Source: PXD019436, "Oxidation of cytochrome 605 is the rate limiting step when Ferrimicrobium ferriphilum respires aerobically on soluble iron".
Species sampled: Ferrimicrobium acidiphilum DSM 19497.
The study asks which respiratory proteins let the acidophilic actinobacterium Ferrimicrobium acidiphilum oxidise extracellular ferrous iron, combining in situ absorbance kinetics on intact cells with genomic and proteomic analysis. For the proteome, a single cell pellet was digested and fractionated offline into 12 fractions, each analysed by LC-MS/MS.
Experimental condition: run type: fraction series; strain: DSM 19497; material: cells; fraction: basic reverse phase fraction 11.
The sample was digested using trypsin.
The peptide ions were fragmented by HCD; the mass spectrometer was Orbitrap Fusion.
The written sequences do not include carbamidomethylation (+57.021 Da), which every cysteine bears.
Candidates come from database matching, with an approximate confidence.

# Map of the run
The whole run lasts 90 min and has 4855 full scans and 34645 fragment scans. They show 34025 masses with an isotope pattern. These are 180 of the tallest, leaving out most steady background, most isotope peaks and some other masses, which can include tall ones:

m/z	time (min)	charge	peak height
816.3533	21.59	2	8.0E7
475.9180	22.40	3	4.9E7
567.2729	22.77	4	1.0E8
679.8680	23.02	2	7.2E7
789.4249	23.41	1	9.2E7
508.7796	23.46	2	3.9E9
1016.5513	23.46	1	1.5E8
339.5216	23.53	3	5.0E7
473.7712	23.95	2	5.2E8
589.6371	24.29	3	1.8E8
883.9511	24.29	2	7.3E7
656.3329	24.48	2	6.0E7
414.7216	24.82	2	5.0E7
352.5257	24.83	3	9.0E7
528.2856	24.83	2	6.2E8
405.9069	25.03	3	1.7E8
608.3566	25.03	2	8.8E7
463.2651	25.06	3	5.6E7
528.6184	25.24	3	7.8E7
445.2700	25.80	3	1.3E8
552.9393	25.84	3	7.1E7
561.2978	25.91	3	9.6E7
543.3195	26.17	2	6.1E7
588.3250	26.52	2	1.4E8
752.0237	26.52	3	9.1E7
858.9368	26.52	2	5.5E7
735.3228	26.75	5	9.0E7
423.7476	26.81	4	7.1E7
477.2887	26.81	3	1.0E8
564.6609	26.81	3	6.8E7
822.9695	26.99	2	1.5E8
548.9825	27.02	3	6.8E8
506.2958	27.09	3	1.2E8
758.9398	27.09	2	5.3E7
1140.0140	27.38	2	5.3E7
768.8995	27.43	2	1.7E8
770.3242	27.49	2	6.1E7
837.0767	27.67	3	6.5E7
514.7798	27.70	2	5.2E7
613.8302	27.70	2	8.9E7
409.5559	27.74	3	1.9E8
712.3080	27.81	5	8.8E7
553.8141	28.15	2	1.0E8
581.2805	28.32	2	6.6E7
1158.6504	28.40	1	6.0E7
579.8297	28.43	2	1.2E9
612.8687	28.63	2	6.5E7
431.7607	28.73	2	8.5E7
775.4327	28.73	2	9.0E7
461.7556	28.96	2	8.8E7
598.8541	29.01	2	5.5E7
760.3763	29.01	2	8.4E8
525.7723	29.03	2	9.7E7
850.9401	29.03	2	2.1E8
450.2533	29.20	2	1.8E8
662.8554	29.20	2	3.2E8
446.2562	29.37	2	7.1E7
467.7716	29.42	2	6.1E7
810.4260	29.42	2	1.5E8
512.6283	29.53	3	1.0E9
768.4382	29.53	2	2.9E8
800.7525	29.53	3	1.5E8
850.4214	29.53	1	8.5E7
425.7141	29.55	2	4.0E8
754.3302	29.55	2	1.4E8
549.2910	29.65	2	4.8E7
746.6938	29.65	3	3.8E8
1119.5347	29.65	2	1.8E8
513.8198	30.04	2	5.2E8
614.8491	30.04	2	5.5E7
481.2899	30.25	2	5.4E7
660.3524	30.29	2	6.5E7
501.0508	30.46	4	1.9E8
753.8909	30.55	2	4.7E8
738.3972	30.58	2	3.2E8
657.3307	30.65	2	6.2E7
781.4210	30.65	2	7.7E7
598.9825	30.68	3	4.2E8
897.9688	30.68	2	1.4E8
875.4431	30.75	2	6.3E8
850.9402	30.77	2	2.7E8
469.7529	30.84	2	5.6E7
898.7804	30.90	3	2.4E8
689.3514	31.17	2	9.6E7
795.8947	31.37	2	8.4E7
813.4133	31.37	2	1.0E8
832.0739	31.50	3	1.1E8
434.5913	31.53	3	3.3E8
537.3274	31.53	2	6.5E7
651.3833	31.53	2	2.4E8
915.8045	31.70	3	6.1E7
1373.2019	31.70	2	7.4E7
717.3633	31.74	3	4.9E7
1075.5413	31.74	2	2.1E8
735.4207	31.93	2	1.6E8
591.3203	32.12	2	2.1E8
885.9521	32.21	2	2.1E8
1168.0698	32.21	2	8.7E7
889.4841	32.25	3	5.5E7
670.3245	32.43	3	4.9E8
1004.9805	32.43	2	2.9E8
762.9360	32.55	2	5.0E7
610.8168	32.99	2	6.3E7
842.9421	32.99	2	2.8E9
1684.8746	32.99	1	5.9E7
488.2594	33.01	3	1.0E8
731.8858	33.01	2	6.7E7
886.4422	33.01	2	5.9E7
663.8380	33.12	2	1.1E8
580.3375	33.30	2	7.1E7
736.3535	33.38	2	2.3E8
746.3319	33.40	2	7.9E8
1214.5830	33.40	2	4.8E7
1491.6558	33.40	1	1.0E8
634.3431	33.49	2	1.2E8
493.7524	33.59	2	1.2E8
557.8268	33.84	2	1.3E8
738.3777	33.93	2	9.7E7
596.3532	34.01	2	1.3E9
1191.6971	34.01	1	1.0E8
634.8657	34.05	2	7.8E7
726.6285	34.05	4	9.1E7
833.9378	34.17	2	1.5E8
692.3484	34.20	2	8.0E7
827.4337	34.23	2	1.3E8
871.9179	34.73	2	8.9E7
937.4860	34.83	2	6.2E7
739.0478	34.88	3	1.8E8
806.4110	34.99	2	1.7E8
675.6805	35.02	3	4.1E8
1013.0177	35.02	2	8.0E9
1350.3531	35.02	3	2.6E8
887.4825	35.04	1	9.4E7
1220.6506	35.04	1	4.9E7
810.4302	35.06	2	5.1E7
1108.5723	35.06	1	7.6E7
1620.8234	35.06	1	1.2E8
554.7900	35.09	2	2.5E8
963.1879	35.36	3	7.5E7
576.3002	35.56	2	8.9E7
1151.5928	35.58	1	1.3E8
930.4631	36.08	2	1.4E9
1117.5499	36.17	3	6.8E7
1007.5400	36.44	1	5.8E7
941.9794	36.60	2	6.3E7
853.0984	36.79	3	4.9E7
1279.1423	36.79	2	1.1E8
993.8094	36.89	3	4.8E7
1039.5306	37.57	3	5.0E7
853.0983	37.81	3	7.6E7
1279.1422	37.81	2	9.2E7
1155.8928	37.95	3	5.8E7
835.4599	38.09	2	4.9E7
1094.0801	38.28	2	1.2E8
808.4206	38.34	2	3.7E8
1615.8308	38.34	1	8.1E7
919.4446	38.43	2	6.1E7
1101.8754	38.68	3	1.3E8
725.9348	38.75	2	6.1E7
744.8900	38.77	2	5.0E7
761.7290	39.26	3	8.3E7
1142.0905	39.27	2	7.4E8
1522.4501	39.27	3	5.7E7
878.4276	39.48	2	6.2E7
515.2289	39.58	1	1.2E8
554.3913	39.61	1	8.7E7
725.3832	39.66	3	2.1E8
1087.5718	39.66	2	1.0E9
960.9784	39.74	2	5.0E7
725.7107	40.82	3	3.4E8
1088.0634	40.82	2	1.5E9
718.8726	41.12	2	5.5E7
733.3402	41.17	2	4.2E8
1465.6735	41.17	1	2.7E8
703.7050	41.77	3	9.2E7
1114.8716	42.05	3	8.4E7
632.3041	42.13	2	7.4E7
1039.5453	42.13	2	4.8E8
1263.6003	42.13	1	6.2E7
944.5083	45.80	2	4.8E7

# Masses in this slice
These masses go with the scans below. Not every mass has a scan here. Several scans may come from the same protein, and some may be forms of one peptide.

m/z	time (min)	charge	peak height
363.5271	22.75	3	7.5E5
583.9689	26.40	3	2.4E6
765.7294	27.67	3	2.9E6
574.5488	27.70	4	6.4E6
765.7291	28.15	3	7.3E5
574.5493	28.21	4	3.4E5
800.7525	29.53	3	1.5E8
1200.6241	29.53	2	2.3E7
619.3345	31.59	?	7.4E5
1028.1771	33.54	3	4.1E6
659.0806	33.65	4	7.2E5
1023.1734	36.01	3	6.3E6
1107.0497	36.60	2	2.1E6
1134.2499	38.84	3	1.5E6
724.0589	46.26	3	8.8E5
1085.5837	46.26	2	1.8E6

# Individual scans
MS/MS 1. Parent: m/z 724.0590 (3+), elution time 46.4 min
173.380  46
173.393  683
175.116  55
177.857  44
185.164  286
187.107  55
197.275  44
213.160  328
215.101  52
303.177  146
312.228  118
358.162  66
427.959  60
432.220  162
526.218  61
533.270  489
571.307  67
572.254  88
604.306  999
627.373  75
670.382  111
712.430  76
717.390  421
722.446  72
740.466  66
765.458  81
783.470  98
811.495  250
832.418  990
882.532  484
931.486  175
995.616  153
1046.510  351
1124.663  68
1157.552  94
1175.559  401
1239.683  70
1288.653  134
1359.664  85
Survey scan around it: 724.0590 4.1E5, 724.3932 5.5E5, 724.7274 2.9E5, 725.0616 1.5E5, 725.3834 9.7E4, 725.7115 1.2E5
Best match: VIVLDSLAALEDVDIATEGAR - 99%
Fragment assignments: 175.116 is y1 | 303.177 is y3 | 432.220 is y4 | 533.270 is y5 | 604.306 is y6 | 717.390 is y7 | 832.418 is y8 | 931.486 is y9 | 1046.510 is y10 | 1175.559 is y11 | 1288.653 is y12 | 1359.664 is y13 | 213.160 is b2 | 312.228 is b3 | 627.373 is b6 | 740.466 is b7 | 811.495 is b8 | 882.532 is b9 | 995.616 is b10 | 1124.663 is b11 | 1239.683 is b12 | 1157.552 is y11-H2O | 722.446 is b7-H2O | 185.164 is a2 | 187.107 is internal-DV-CO | 215.101 is internal-DV | 358.162 is internal-LED

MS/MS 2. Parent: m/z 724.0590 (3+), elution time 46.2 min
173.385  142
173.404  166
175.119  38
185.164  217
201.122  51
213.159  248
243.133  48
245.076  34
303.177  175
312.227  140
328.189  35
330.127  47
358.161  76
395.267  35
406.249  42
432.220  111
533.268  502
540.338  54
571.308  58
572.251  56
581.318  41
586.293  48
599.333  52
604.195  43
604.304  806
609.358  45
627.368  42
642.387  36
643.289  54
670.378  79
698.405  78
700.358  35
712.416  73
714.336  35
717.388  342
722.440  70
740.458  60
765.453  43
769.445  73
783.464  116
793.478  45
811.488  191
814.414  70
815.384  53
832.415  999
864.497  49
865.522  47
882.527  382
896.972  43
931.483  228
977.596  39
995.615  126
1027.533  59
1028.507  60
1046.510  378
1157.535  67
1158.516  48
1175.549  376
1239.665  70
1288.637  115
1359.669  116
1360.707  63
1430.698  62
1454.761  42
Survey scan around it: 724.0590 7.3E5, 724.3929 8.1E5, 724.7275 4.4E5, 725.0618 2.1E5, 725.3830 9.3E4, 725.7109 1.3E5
The same precursor as scan 1 and at about the same time. Recurring here: that scan's y6, y7, y8, y9, y10, y11, y12 and y13.
Best match: VIVLDSLAALEDVDIATEGAR - 99%
Fragment assignments: 175.119 is y1 | 303.177 is y3 | 432.220 is y4 | 533.268 is y5 | 604.304 is y6 | 717.388 is y7 | 832.415 is y8 | 931.483 is y9 | 1046.510 is y10 | 1175.549 is y11 | 1288.637 is y12 | 1359.669 is y13 | 1430.698 is y14 | 213.159 is b2 | 312.227 is b3 | 540.338 is b5 | 627.368 is b6 | 740.458 is b7 | 811.488 is b8 | 882.527 is b9 | 995.615 is b10 | 586.293 is y6-H2O | 700.358 is y7-NH3 | 815.384 is y8-NH3 | 1028.507 is y10-H2O | 1157.535 is y11-H2O | 1158.516 is y11-NH3 | 1027.533 is y20-NH3^2+ | 609.358 is b6-H2O | 722.440 is b7-H2O | 793.478 is b8-H2O | 977.596 is b10-H2O | 185.164 is a2 | 201.122 is internal-SL | 243.133 is internal-LE | 245.076 is internal-ED | 328.189 is internal-VLD | 330.127 is internal-DVD | 358.161 is internal-LED

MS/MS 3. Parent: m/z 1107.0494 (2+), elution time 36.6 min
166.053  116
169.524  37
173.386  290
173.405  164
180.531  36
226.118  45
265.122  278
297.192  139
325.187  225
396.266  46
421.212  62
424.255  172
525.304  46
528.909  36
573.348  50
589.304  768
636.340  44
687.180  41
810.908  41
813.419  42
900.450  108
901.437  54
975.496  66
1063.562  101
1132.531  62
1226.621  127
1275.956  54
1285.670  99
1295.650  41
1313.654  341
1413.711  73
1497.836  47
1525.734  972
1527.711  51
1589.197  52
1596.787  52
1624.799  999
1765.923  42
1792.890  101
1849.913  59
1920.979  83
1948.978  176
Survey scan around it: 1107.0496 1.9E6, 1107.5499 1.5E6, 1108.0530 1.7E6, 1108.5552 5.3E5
Best match: GFLVRPTYEYSPDVPAGVVM(ox) - 99%
Fragment assignments: 166.053 is y1 | 265.122 is y2 | 421.212 is y4 | 589.304 is y6 | 900.450 is y9 | 573.348 is b5 | 1063.562 is b9 | 1226.621 is b10 | 1313.654 is b11 | 1525.734 is b13 | 1624.799 is b14 | 1792.890 is b16 | 1849.913 is b17 | 1948.978 is b18 | 525.304 is y6-CH4SO | 1132.531 is y11-H2O | 1295.650 is b11-H2O | 1920.979 is a18 | 226.118 is internal-PAG | 325.187 is internal-VPAG | 424.255 is internal-PAGVV

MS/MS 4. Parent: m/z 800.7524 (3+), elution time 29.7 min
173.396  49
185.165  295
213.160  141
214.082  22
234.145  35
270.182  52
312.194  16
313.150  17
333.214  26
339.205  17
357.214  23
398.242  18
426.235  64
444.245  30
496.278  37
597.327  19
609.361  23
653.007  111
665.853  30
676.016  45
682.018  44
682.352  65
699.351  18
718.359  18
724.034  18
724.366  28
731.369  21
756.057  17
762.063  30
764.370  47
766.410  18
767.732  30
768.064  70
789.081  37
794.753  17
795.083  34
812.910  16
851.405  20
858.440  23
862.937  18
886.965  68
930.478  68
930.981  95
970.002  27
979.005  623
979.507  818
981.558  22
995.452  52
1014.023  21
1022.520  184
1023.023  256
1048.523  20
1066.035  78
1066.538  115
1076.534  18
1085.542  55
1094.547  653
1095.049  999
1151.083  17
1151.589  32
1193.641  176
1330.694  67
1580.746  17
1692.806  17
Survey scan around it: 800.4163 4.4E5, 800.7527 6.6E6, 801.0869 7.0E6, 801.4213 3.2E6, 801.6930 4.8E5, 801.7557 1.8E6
Best match: VIGSSPSGGQSIHPDSSVVLYVSK - 99%
Fragment assignments: 234.145 is y2 | 333.214 is y3 | 496.278 is y4 | 609.361 is y5 | 981.558 is y9 | 1193.641 is y11 | 597.327 is y11^2+ | 1330.694 is y12 | 665.853 is y12^2+ | 886.965 is y17^2+ | 930.478 is y18^2+ | 979.005 is y19^2+ | 1022.520 is y20^2+ | 1066.035 is y21^2+ | 1094.547 is y22^2+ | 1151.083 is y23^2+ | 767.732 is y23^3+ | 213.160 is b2 | 270.182 is b3 | 357.214 is b4 | 444.245 is b5 | 1692.806 is b18 | 970.002 is y19-H2O^2+ | 1085.542 is y22-H2O^2+ | 339.205 is b4-H2O | 426.235 is b5-H2O | 724.366 is b9-H2O | 185.165 is a2 | 794.753 is precursor-H2O^3+ | 795.083 is precursor-NH3^3+ | 768.064 is y23^3+ 13C | 930.981 is y18^2+ 13C | 979.507 is y19^2+ 13C | 1023.023 is y20^2+ 13C | 1066.538 is y21^2+ 13C | 1095.049 is y22^2+ 13C | 1151.589 is y23^2+ 13C

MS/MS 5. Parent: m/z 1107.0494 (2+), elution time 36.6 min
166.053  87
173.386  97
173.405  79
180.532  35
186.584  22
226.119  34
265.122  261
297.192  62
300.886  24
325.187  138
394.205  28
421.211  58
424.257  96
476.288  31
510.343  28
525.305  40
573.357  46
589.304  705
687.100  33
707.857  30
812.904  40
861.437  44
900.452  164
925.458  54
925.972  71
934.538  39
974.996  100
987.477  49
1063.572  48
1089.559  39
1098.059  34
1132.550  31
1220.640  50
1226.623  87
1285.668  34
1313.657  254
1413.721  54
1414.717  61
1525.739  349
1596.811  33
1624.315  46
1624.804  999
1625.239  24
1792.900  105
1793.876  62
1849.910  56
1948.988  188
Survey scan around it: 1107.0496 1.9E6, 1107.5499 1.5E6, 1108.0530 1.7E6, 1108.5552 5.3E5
The same precursor as scan 3 and at about the same time. Shared peaks include that scan's b16, b17, b18, y1, y2, y4, y6 and y9.
Best match: GFLVRPTYEYSPDVPAGVVM(ox) - 99%
Fragment assignments: 166.053 is y1 | 265.122 is y2 | 421.211 is y4 | 589.304 is y6 | 900.452 is y9 | 987.477 is y10 | 573.357 is b5 | 1063.572 is b9 | 1226.623 is b10 | 1313.657 is b11 | 1525.739 is b13 | 1624.804 is b14 | 812.904 is b14^2+ | 861.437 is b15^2+ | 1792.900 is b16 | 1849.910 is b17 | 925.458 is b17^2+ | 1948.988 is b18 | 974.996 is b18^2+ | 525.305 is y6-CH4SO | 1132.550 is y11-H2O | 1285.668 is a11 | 1596.811 is a14 | 1098.059 is precursor-H2O^2+ | 226.119 is internal-PAG | 325.187 is internal-VPAG | 424.257 is internal-PAGVV

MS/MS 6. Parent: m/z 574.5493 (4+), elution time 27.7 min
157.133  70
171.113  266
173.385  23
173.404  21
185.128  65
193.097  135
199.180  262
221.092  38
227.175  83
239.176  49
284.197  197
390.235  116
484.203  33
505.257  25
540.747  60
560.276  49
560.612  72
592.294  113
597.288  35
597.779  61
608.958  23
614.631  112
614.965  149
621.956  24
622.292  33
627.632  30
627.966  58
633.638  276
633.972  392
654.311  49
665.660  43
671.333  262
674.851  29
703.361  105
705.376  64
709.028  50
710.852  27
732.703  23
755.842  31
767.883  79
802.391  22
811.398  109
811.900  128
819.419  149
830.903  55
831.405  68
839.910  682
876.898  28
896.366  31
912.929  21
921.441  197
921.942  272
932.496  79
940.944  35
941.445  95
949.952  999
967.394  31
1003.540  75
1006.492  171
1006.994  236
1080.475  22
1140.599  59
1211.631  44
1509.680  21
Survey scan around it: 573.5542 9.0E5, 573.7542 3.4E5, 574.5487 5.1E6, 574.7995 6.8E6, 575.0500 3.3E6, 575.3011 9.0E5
Best match: VAIIGYGSQ(deam)GHAHALNLSDSGVK - 99%
Fragment assignments: 390.235 is y4 | 505.257 is y5 | 592.294 is y6 | 705.376 is y7 | 819.419 is y8 | 932.496 is y9 | 1003.540 is y10 | 1140.599 is y11 | 1211.631 is y12 | 674.851 is y13^2+ | 703.361 is y14^2+ | 767.883 is y15^2+ | 811.398 is y16^2+ | 839.910 is y17^2+ | 560.276 is y17^3+ | 921.441 is y18^2+ | 614.631 is y18^3+ | 949.952 is y19^2+ | 633.638 is y19^3+ | 1006.492 is y20^2+ | 671.333 is y20^3+ | 709.028 is y21^3+ | 732.703 is y22^3+ | 171.113 is b2 | 284.197 is b3 | 802.391 is y8-NH3 | 830.903 is y17-H2O^2+ | 912.929 is y18-NH3^2+ | 940.944 is y19-H2O^2+ | 941.445 is y19-NH3^2+ | 157.133 is internal-AI-CO | 185.128 is internal-AI | 193.097 is internal-GY-CO | 199.180 is internal-II-CO | 221.092 is internal-GY | 227.175 is internal-II | 560.612 is y17^3+ 13C | 614.965 is y18^3+ 13C | 633.972 is y19^3+ 13C | 811.900 is y16^2+ 13C | 831.405 is y17-H2O^2+ 13C | 921.942 is y18^2+ 13C | 1006.994 is y20^2+ 13C

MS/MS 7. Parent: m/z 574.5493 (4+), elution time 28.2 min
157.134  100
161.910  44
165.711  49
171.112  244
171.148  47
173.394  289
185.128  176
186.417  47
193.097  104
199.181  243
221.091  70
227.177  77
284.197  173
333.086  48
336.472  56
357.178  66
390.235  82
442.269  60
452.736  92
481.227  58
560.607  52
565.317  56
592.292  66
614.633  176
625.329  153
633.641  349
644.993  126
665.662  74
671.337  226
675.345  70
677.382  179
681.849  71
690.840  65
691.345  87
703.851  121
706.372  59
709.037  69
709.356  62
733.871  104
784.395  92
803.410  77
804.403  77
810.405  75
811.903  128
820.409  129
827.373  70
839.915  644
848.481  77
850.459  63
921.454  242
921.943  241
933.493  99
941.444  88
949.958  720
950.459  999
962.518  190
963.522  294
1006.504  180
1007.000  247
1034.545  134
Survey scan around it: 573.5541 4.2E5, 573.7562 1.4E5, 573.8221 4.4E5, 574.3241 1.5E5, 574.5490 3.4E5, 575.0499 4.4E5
Same precursor as scan 6. A modification may sit on another residue here, which would move the fragments between the two sites. Shared peaks include scan 6's y17^2+, y18^2+, y18^3+, y19^2+, y19^3+, y20^2+, y20^3+ and y21^3+.
Best match: VAIIGYGSQGHAHALN(deam)LSDSGVK - 85% / another sequence or form - 15%
Fragment assignments: 390.235 is y4 | 592.292 is y6 | 820.409 is y8 | 933.493 is y9 | 675.345 is y13^2+ | 703.851 is y14^2+ | 839.915 is y17^2+ | 921.454 is y18^2+ | 614.633 is y18^3+ | 949.958 is y19^2+ | 633.641 is y19^3+ | 1006.504 is y20^2+ | 671.337 is y20^3+ | 709.037 is y21^3+ | 171.112 is b2 | 284.197 is b3 | 681.849 is b14^2+ | 941.444 is y19-NH3^2+ | 157.134 is internal-AI-CO | 185.128 is internal-AI | 199.181 is internal-II-CO | 227.177 is internal-II | 950.459 is y19^2+ 13C | 1007.000 is y20^2+ 13C

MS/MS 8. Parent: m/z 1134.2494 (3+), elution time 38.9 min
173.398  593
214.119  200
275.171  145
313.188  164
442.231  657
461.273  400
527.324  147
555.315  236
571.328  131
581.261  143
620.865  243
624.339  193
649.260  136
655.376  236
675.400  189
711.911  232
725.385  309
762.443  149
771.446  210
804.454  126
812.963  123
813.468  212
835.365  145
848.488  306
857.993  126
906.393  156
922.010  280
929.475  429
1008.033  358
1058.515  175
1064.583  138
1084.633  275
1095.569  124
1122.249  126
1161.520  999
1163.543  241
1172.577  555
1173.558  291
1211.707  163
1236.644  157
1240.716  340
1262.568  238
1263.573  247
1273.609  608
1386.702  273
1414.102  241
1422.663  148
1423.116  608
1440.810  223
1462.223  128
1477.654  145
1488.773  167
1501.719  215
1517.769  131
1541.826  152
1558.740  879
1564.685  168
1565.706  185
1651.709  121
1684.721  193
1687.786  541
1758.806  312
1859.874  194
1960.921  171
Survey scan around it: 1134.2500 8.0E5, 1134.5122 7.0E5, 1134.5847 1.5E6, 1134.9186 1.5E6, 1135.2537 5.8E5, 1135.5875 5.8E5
Best match: GPAPRPVPNVVGVSLTTAEGDLTNQ(deam)GFTYSVQK - 95%
Fragment assignments: 275.171 is y2 | 461.273 is y4 | 624.339 is y5 | 725.385 is y6 | 929.475 is y8 | 1058.515 is y9 | 1273.609 is y11 | 1386.702 is y12 | 1501.719 is y13 | 1558.740 is y14 | 1687.786 is y15 | 1758.806 is y16 | 1859.874 is y17 | 1960.921 is y18 | 675.400 is b7 | 1084.633 is b11 | 571.328 is b12^2+ | 1240.716 is b13 | 620.865 is b13^2+ | 771.446 is b16^2+ | 922.010 is b19^2+ | 1008.033 is b21^2+ | 1064.583 is b22^2+ | 1236.644 is b25^2+ | 655.376 is b14-H2O^2+ | 711.911 is b15-H2O^2+ | 762.443 is b16-H2O^2+ | 812.963 is b17-H2O^2+ | 848.488 is b18-H2O^2+ | 1462.223 is b29-NH3^2+ | 214.119 is internal-NV | 313.188 is internal-NVV | 813.468 is b17-H2O^2+ 13C

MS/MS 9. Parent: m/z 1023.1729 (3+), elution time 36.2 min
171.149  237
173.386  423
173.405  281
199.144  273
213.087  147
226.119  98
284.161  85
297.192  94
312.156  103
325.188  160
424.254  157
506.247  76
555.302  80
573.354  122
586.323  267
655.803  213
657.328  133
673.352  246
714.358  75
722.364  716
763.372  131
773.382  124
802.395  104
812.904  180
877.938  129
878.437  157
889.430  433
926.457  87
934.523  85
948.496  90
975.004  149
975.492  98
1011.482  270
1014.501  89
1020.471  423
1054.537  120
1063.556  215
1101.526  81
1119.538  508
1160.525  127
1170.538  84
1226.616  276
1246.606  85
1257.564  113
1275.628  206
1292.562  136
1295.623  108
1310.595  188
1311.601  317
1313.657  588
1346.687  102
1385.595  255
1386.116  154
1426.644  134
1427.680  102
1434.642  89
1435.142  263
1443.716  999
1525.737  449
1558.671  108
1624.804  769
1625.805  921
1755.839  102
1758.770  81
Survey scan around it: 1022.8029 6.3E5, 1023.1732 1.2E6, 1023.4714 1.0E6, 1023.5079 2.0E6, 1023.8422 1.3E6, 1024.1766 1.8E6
Against scan 3, the neutral mass is about 854.41 Da heavier. Shared peaks include scan 3's b5, b9, b10, b11, b13 and b14. Shifted by that mass: scan 3's y1 to 1020.471 (y9 here), y2 to 1119.538 (y10 here), y4 to 1275.628 (y12 here), y6 to 1443.716 (y14 here).
Best match: GFLVRPTYEYSPDVPAGVVMSESPVNQ(deam)K - 80% / GFLVRPTYEYSPDVPAGVVMSESPVN(deam)QK - 15%
Positional isomers that this scan does not fully resolve.
Fragment assignments for the leading candidate: 586.323 is y5 | 673.352 is y6 | 802.395 is y7 | 889.430 is y8 | 1020.471 is y9 | 1119.538 is y10 | 1275.628 is y12 | 1443.716 is y14 | 722.364 is y14^2+ | 877.938 is y17^2+ | 573.354 is b5 | 934.523 is b8 | 1063.556 is b9 | 1226.616 is b10 | 1313.657 is b11 | 657.328 is b11^2+ | 1525.737 is b13 | 763.372 is b13^2+ | 1624.804 is b14 | 812.904 is b14^2+ | 975.004 is b18^2+ | 1101.526 is y10-H2O | 171.149 is internal-VV-CO | 199.144 is internal-VV | 213.087 is internal-PD | 226.119 is internal-PAG | 284.161 is internal-SPV | 312.156 is internal-PDV | 325.188 is internal-VPAG | 424.254 is internal-PAGVV | 878.437 is y17^2+ 13C | 1625.805 is b14 13C

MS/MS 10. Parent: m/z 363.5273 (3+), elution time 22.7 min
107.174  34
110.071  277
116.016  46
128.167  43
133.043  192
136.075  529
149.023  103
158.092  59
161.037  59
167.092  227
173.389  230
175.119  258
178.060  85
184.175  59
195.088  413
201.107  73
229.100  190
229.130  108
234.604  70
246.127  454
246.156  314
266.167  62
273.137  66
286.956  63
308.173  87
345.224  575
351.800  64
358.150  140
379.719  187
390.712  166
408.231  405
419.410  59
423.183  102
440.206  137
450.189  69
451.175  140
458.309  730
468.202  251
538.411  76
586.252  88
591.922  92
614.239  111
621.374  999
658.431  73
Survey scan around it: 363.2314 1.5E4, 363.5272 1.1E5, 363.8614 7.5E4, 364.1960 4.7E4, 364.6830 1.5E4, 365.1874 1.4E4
Best match: CLGHYLVAR - 99%
Fragment assignments: 175.119 is y1 | 246.156 is y2 | 345.224 is y3 | 458.309 is y4 | 621.374 is y5 | 379.719 is y6^2+ | 408.231 is y7^2+ | 468.202 is b4 | 234.604 is b4^2+ | 158.092 is y1-NH3 | 229.130 is y2-NH3 | 450.189 is b4-H2O | 133.043 is a1 | 246.127 is a2 | 440.206 is a4 | 167.092 is internal-GH-CO | 195.088 is internal-GH | 308.173 is internal-LGH | 358.150 is internal-GHY | 110.071 is immonium H | 136.075 is immonium Y

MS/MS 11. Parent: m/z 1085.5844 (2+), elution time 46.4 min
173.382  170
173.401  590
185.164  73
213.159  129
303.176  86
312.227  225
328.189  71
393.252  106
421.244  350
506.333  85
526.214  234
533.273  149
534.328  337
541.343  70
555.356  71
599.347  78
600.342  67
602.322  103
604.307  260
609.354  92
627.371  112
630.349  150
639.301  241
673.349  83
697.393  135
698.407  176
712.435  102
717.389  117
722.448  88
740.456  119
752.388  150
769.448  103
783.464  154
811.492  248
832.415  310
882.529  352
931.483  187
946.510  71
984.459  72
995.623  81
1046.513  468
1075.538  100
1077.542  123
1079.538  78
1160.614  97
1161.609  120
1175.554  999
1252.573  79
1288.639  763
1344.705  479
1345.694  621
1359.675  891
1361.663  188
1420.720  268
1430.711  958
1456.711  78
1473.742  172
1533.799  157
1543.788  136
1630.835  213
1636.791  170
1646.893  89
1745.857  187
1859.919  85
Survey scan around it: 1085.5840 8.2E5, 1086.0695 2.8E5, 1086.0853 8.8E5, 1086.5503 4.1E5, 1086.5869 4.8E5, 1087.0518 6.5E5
The same neutral mass as scan 1, at another charge and at about the same time. Shared peaks include that scan's y6, y7, y8, y9, y10, y11, y12 and y13.
Best match: VIVLDSLAALEDVDIATEGAR - 99%
Fragment assignments: 303.176 is y3 | 533.273 is y5 | 604.307 is y6 | 717.389 is y7 | 832.415 is y8 | 931.483 is y9 | 1046.513 is y10 | 1175.554 is y11 | 1288.639 is y12 | 1359.675 is y13 | 1430.711 is y14 | 1543.788 is y15 | 1630.835 is y16 | 1745.857 is y17 | 213.159 is b2 | 312.227 is b3 | 627.371 is b6 | 740.456 is b7 | 811.492 is b8 | 882.529 is b9 | 995.623 is b10 | 609.354 is b6-H2O | 722.448 is b7-H2O | 185.164 is a2 | 328.189 is internal-VLD

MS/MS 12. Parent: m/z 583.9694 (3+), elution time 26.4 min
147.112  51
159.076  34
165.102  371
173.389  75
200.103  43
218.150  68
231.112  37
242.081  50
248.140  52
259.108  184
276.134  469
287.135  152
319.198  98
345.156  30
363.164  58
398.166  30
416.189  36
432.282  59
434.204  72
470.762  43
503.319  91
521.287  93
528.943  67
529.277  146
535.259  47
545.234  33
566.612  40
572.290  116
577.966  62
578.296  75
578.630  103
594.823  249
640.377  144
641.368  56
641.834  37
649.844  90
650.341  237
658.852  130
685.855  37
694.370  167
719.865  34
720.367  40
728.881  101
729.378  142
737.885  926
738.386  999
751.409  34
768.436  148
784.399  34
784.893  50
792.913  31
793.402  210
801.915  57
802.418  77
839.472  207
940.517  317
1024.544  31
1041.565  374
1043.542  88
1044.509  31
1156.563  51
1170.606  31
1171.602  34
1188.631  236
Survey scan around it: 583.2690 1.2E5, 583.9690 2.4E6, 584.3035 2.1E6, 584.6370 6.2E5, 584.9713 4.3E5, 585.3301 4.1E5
Best match: FQSAQFTTAQHALTAK - 99%
Fragment assignments: 147.112 is y1 | 218.150 is y2 | 319.198 is y3 | 432.282 is y4 | 503.319 is y5 | 640.377 is y6 | 768.436 is y7 | 839.472 is y8 | 940.517 is y9 | 470.762 is y9^2+ | 1041.565 is y10 | 521.287 is y10^2+ | 1188.631 is y11 | 594.823 is y11^2+ | 658.852 is y12^2+ | 694.370 is y13^2+ | 737.885 is y14^2+ | 801.915 is y15^2+ | 276.134 is b2 | 363.164 is b3 | 434.204 is b4 | 751.409 is y7-NH3 | 1024.544 is y10-NH3 | 1171.602 is y11-NH3 | 649.844 is y12-H2O^2+ | 650.341 is y12-NH3^2+ | 685.855 is y13-NH3^2+ | 728.881 is y14-H2O^2+ | 729.378 is y14-NH3^2+ | 792.913 is y15-H2O^2+ | 259.108 is b2-NH3 | 345.156 is b3-H2O | 416.189 is b4-H2O | 545.234 is b5-NH3 | 248.140 is a2 | 577.966 is precursor-H2O^3+ | 578.296 is precursor-NH3^3+ | 159.076 is internal-SA | 200.103 is internal-AQ | 287.135 is internal-QSA | 578.630 is precursor-NH3^3+ 13C | 738.386 is y14^2+ 13C | 802.418 is y15^2+ 13C

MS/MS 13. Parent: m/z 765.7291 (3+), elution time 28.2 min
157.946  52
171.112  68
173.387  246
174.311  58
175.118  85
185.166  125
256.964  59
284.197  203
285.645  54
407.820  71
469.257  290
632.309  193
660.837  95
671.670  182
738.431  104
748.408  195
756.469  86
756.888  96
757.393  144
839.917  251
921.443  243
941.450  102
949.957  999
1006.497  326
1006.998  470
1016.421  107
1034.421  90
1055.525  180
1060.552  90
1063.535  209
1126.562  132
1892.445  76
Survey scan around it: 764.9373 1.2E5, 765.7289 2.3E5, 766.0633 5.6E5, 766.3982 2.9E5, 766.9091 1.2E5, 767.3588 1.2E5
Best match: VAIIGYGSQ(deam)GHAHALNLSDSGVK - 20% / VAIIGYGSQGHAHALN(deam)LSDSGVK - 15% / another sequence or form - 65%
Positional isomers that this scan does not fully resolve.
Fragment assignments for the leading candidate: 839.917 is y17^2+ | 921.443 is y18^2+ | 949.957 is y19^2+ | 1006.497 is y20^2+ | 171.112 is b2 | 284.197 is b3 | 941.450 is y19-NH3^2+ | 1006.998 is y20^2+ 13C

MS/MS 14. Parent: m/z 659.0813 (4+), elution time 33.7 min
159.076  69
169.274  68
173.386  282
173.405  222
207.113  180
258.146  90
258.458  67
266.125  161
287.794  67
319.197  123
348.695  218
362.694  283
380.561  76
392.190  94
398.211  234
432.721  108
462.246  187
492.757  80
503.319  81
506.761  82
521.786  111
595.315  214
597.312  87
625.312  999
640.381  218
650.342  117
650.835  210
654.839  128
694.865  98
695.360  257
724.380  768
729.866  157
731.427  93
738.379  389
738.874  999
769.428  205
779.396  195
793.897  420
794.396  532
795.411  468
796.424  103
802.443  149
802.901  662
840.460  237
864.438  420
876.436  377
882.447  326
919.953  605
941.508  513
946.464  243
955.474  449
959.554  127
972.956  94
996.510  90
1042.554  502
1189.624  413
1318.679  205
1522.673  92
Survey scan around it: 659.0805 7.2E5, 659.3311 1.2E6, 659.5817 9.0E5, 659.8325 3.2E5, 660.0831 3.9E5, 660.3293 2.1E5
Compared with scan 12, this peptide measures about 883.41 Da heavier. Recurring here: that scan's y3, y5 and y6.
Best match: GHAPVYVASFQSAQ(deam)FTTAQ(deam)HALTAK - 60% / GHAPVYVASFQ(deam)SAQFTTAQ(deam)HALTAK - 35%
Positional isomers that this scan does not fully resolve.
Fragment assignments for the leading candidate: 319.197 is y3 | 503.319 is y5 | 640.381 is y6 | 769.428 is y7 | 840.460 is y8 | 941.508 is y9 | 1042.554 is y10 | 521.786 is y10^2+ | 1189.624 is y11 | 595.315 is y11^2+ | 1318.679 is y12 | 695.360 is y13^2+ | 738.874 is y14^2+ | 802.901 is y15^2+ | 876.436 is y16^2+ | 919.953 is y17^2+ | 955.474 is y18^2+ | 266.125 is b3 | 462.246 is b5 | 625.312 is b6 | 724.380 is b7 | 362.694 is b7^2+ | 795.411 is b8 | 398.211 is b8^2+ | 882.447 is b9 | 650.835 is y12-H2O^2+ | 729.866 is y14-H2O^2+ | 793.897 is y15-H2O^2+ | 794.396 is y15-NH3^2+ | 946.464 is y18-H2O^2+ | 864.438 is b9-H2O | 432.721 is b9-H2O^2+ | 597.312 is a6 | 159.076 is internal-AS | 258.146 is internal-VAS

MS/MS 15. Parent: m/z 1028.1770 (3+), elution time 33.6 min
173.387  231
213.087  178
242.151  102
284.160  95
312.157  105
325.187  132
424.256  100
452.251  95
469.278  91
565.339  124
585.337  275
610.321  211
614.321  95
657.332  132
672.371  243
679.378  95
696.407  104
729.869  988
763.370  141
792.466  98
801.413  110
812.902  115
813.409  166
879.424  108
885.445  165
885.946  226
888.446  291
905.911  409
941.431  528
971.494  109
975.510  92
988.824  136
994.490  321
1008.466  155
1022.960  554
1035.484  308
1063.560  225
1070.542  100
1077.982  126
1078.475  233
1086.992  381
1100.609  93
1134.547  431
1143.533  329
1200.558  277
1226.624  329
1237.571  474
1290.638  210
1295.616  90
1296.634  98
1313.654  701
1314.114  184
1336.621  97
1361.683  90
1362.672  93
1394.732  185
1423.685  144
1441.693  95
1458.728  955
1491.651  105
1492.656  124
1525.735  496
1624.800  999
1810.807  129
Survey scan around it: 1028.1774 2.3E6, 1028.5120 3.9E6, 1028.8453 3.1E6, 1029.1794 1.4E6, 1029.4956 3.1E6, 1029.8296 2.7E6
Relative to scan 3, the neutral mass is about 869.42 Da heavier. Recurring here: scan 3's b9, b10, b11, b13 and b14. Moved by the same mass: that scan's y1 to 1035.484 (y9 here), y2 to 1134.547 (y10 here), y4 to 1290.638 (y12 here), y6 to 1458.728 (y14 here).
Best match: GFLVRPTYEYSPDVPAGVVM(ox)SESPVNQK - 90%
Fragment assignments: 585.337 is y5 | 672.371 is y6 | 801.413 is y7 | 888.446 is y8 | 1035.484 is y9 | 1134.547 is y10 | 1290.638 is y12 | 1361.683 is y13 | 1458.728 is y14 | 729.869 is y14^2+ | 885.445 is y17^2+ | 1063.560 is b9 | 1226.624 is b10 | 1313.654 is b11 | 657.332 is b11^2+ | 1525.735 is b13 | 763.370 is b13^2+ | 1624.800 is b14 | 812.902 is b14^2+ | 1394.732 is y14-CH4SO | 1441.693 is y14-NH3 | 1296.634 is b11-NH3 | 213.087 is internal-PD | 284.160 is internal-SPV | 312.157 is internal-PDV | 325.187 is internal-VPAG | 424.256 is internal-PAGVV | 813.409 is b14^2+ 13C | 885.946 is y17^2+ 13C

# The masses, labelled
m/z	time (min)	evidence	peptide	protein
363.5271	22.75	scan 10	CLGHYLVAR	miaA
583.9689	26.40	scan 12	FQSAQFTTAQHALTAK	spk1
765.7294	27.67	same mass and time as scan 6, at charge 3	VAIIGYGSQ(deam)GHAHALNLSDSGVK	ilvC
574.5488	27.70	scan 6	VAIIGYGSQ(deam)GHAHALNLSDSGVK	ilvC
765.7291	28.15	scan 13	VAIIGYGSQ(deam)GHAHALNLSDSGVK (only a guess)	ilvC, if the peptide is right
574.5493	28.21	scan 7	VAIIGYGSQGHAHALN(deam)LSDSGVK	ilvC
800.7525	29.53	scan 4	VIGSSPSGGQSIHPDSSVVLYVSK	spk1
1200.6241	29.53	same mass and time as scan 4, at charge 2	VIGSSPSGGQSIHPDSSVVLYVSK	spk1
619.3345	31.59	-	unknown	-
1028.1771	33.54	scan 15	GFLVRPTYEYSPDVPAGVVM(ox)SESPVNQK	spk1
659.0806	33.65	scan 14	GHAPVYVASFQSAQ(deam)FTTAQ(deam)HALTAK (site uncertain)	spk1
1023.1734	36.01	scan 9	GFLVRPTYEYSPDVPAGVVMSESPVNQ(deam)K (site uncertain)	spk1
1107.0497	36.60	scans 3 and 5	GFLVRPTYEYSPDVPAGVVM(ox)	spk1
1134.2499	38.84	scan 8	GPAPRPVPNVVGVSLTTAEGDLTNQ(deam)GFTYSVQK	spk1
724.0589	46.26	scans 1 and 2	VIVLDSLAALEDVDIATEGAR	miaA
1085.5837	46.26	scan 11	VIVLDSLAALEDVDIATEGAR	miaA

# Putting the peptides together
- Scans 1, 2, 10 and 11: 2 peptides of Multifunctional fusion protein (miaA, A0A0D8FYH2). These scans cover residues 450-458 and 515-535 of its 660 residues.
- Scans 3, 4, 5, 8, 9, 12, 14 and 15: 6 peptides of non-specific serine/threonine protein kinase (spk1, A0A0D8FWM5). These scans cover residues 417-493 and 507-539 of its 637 residues.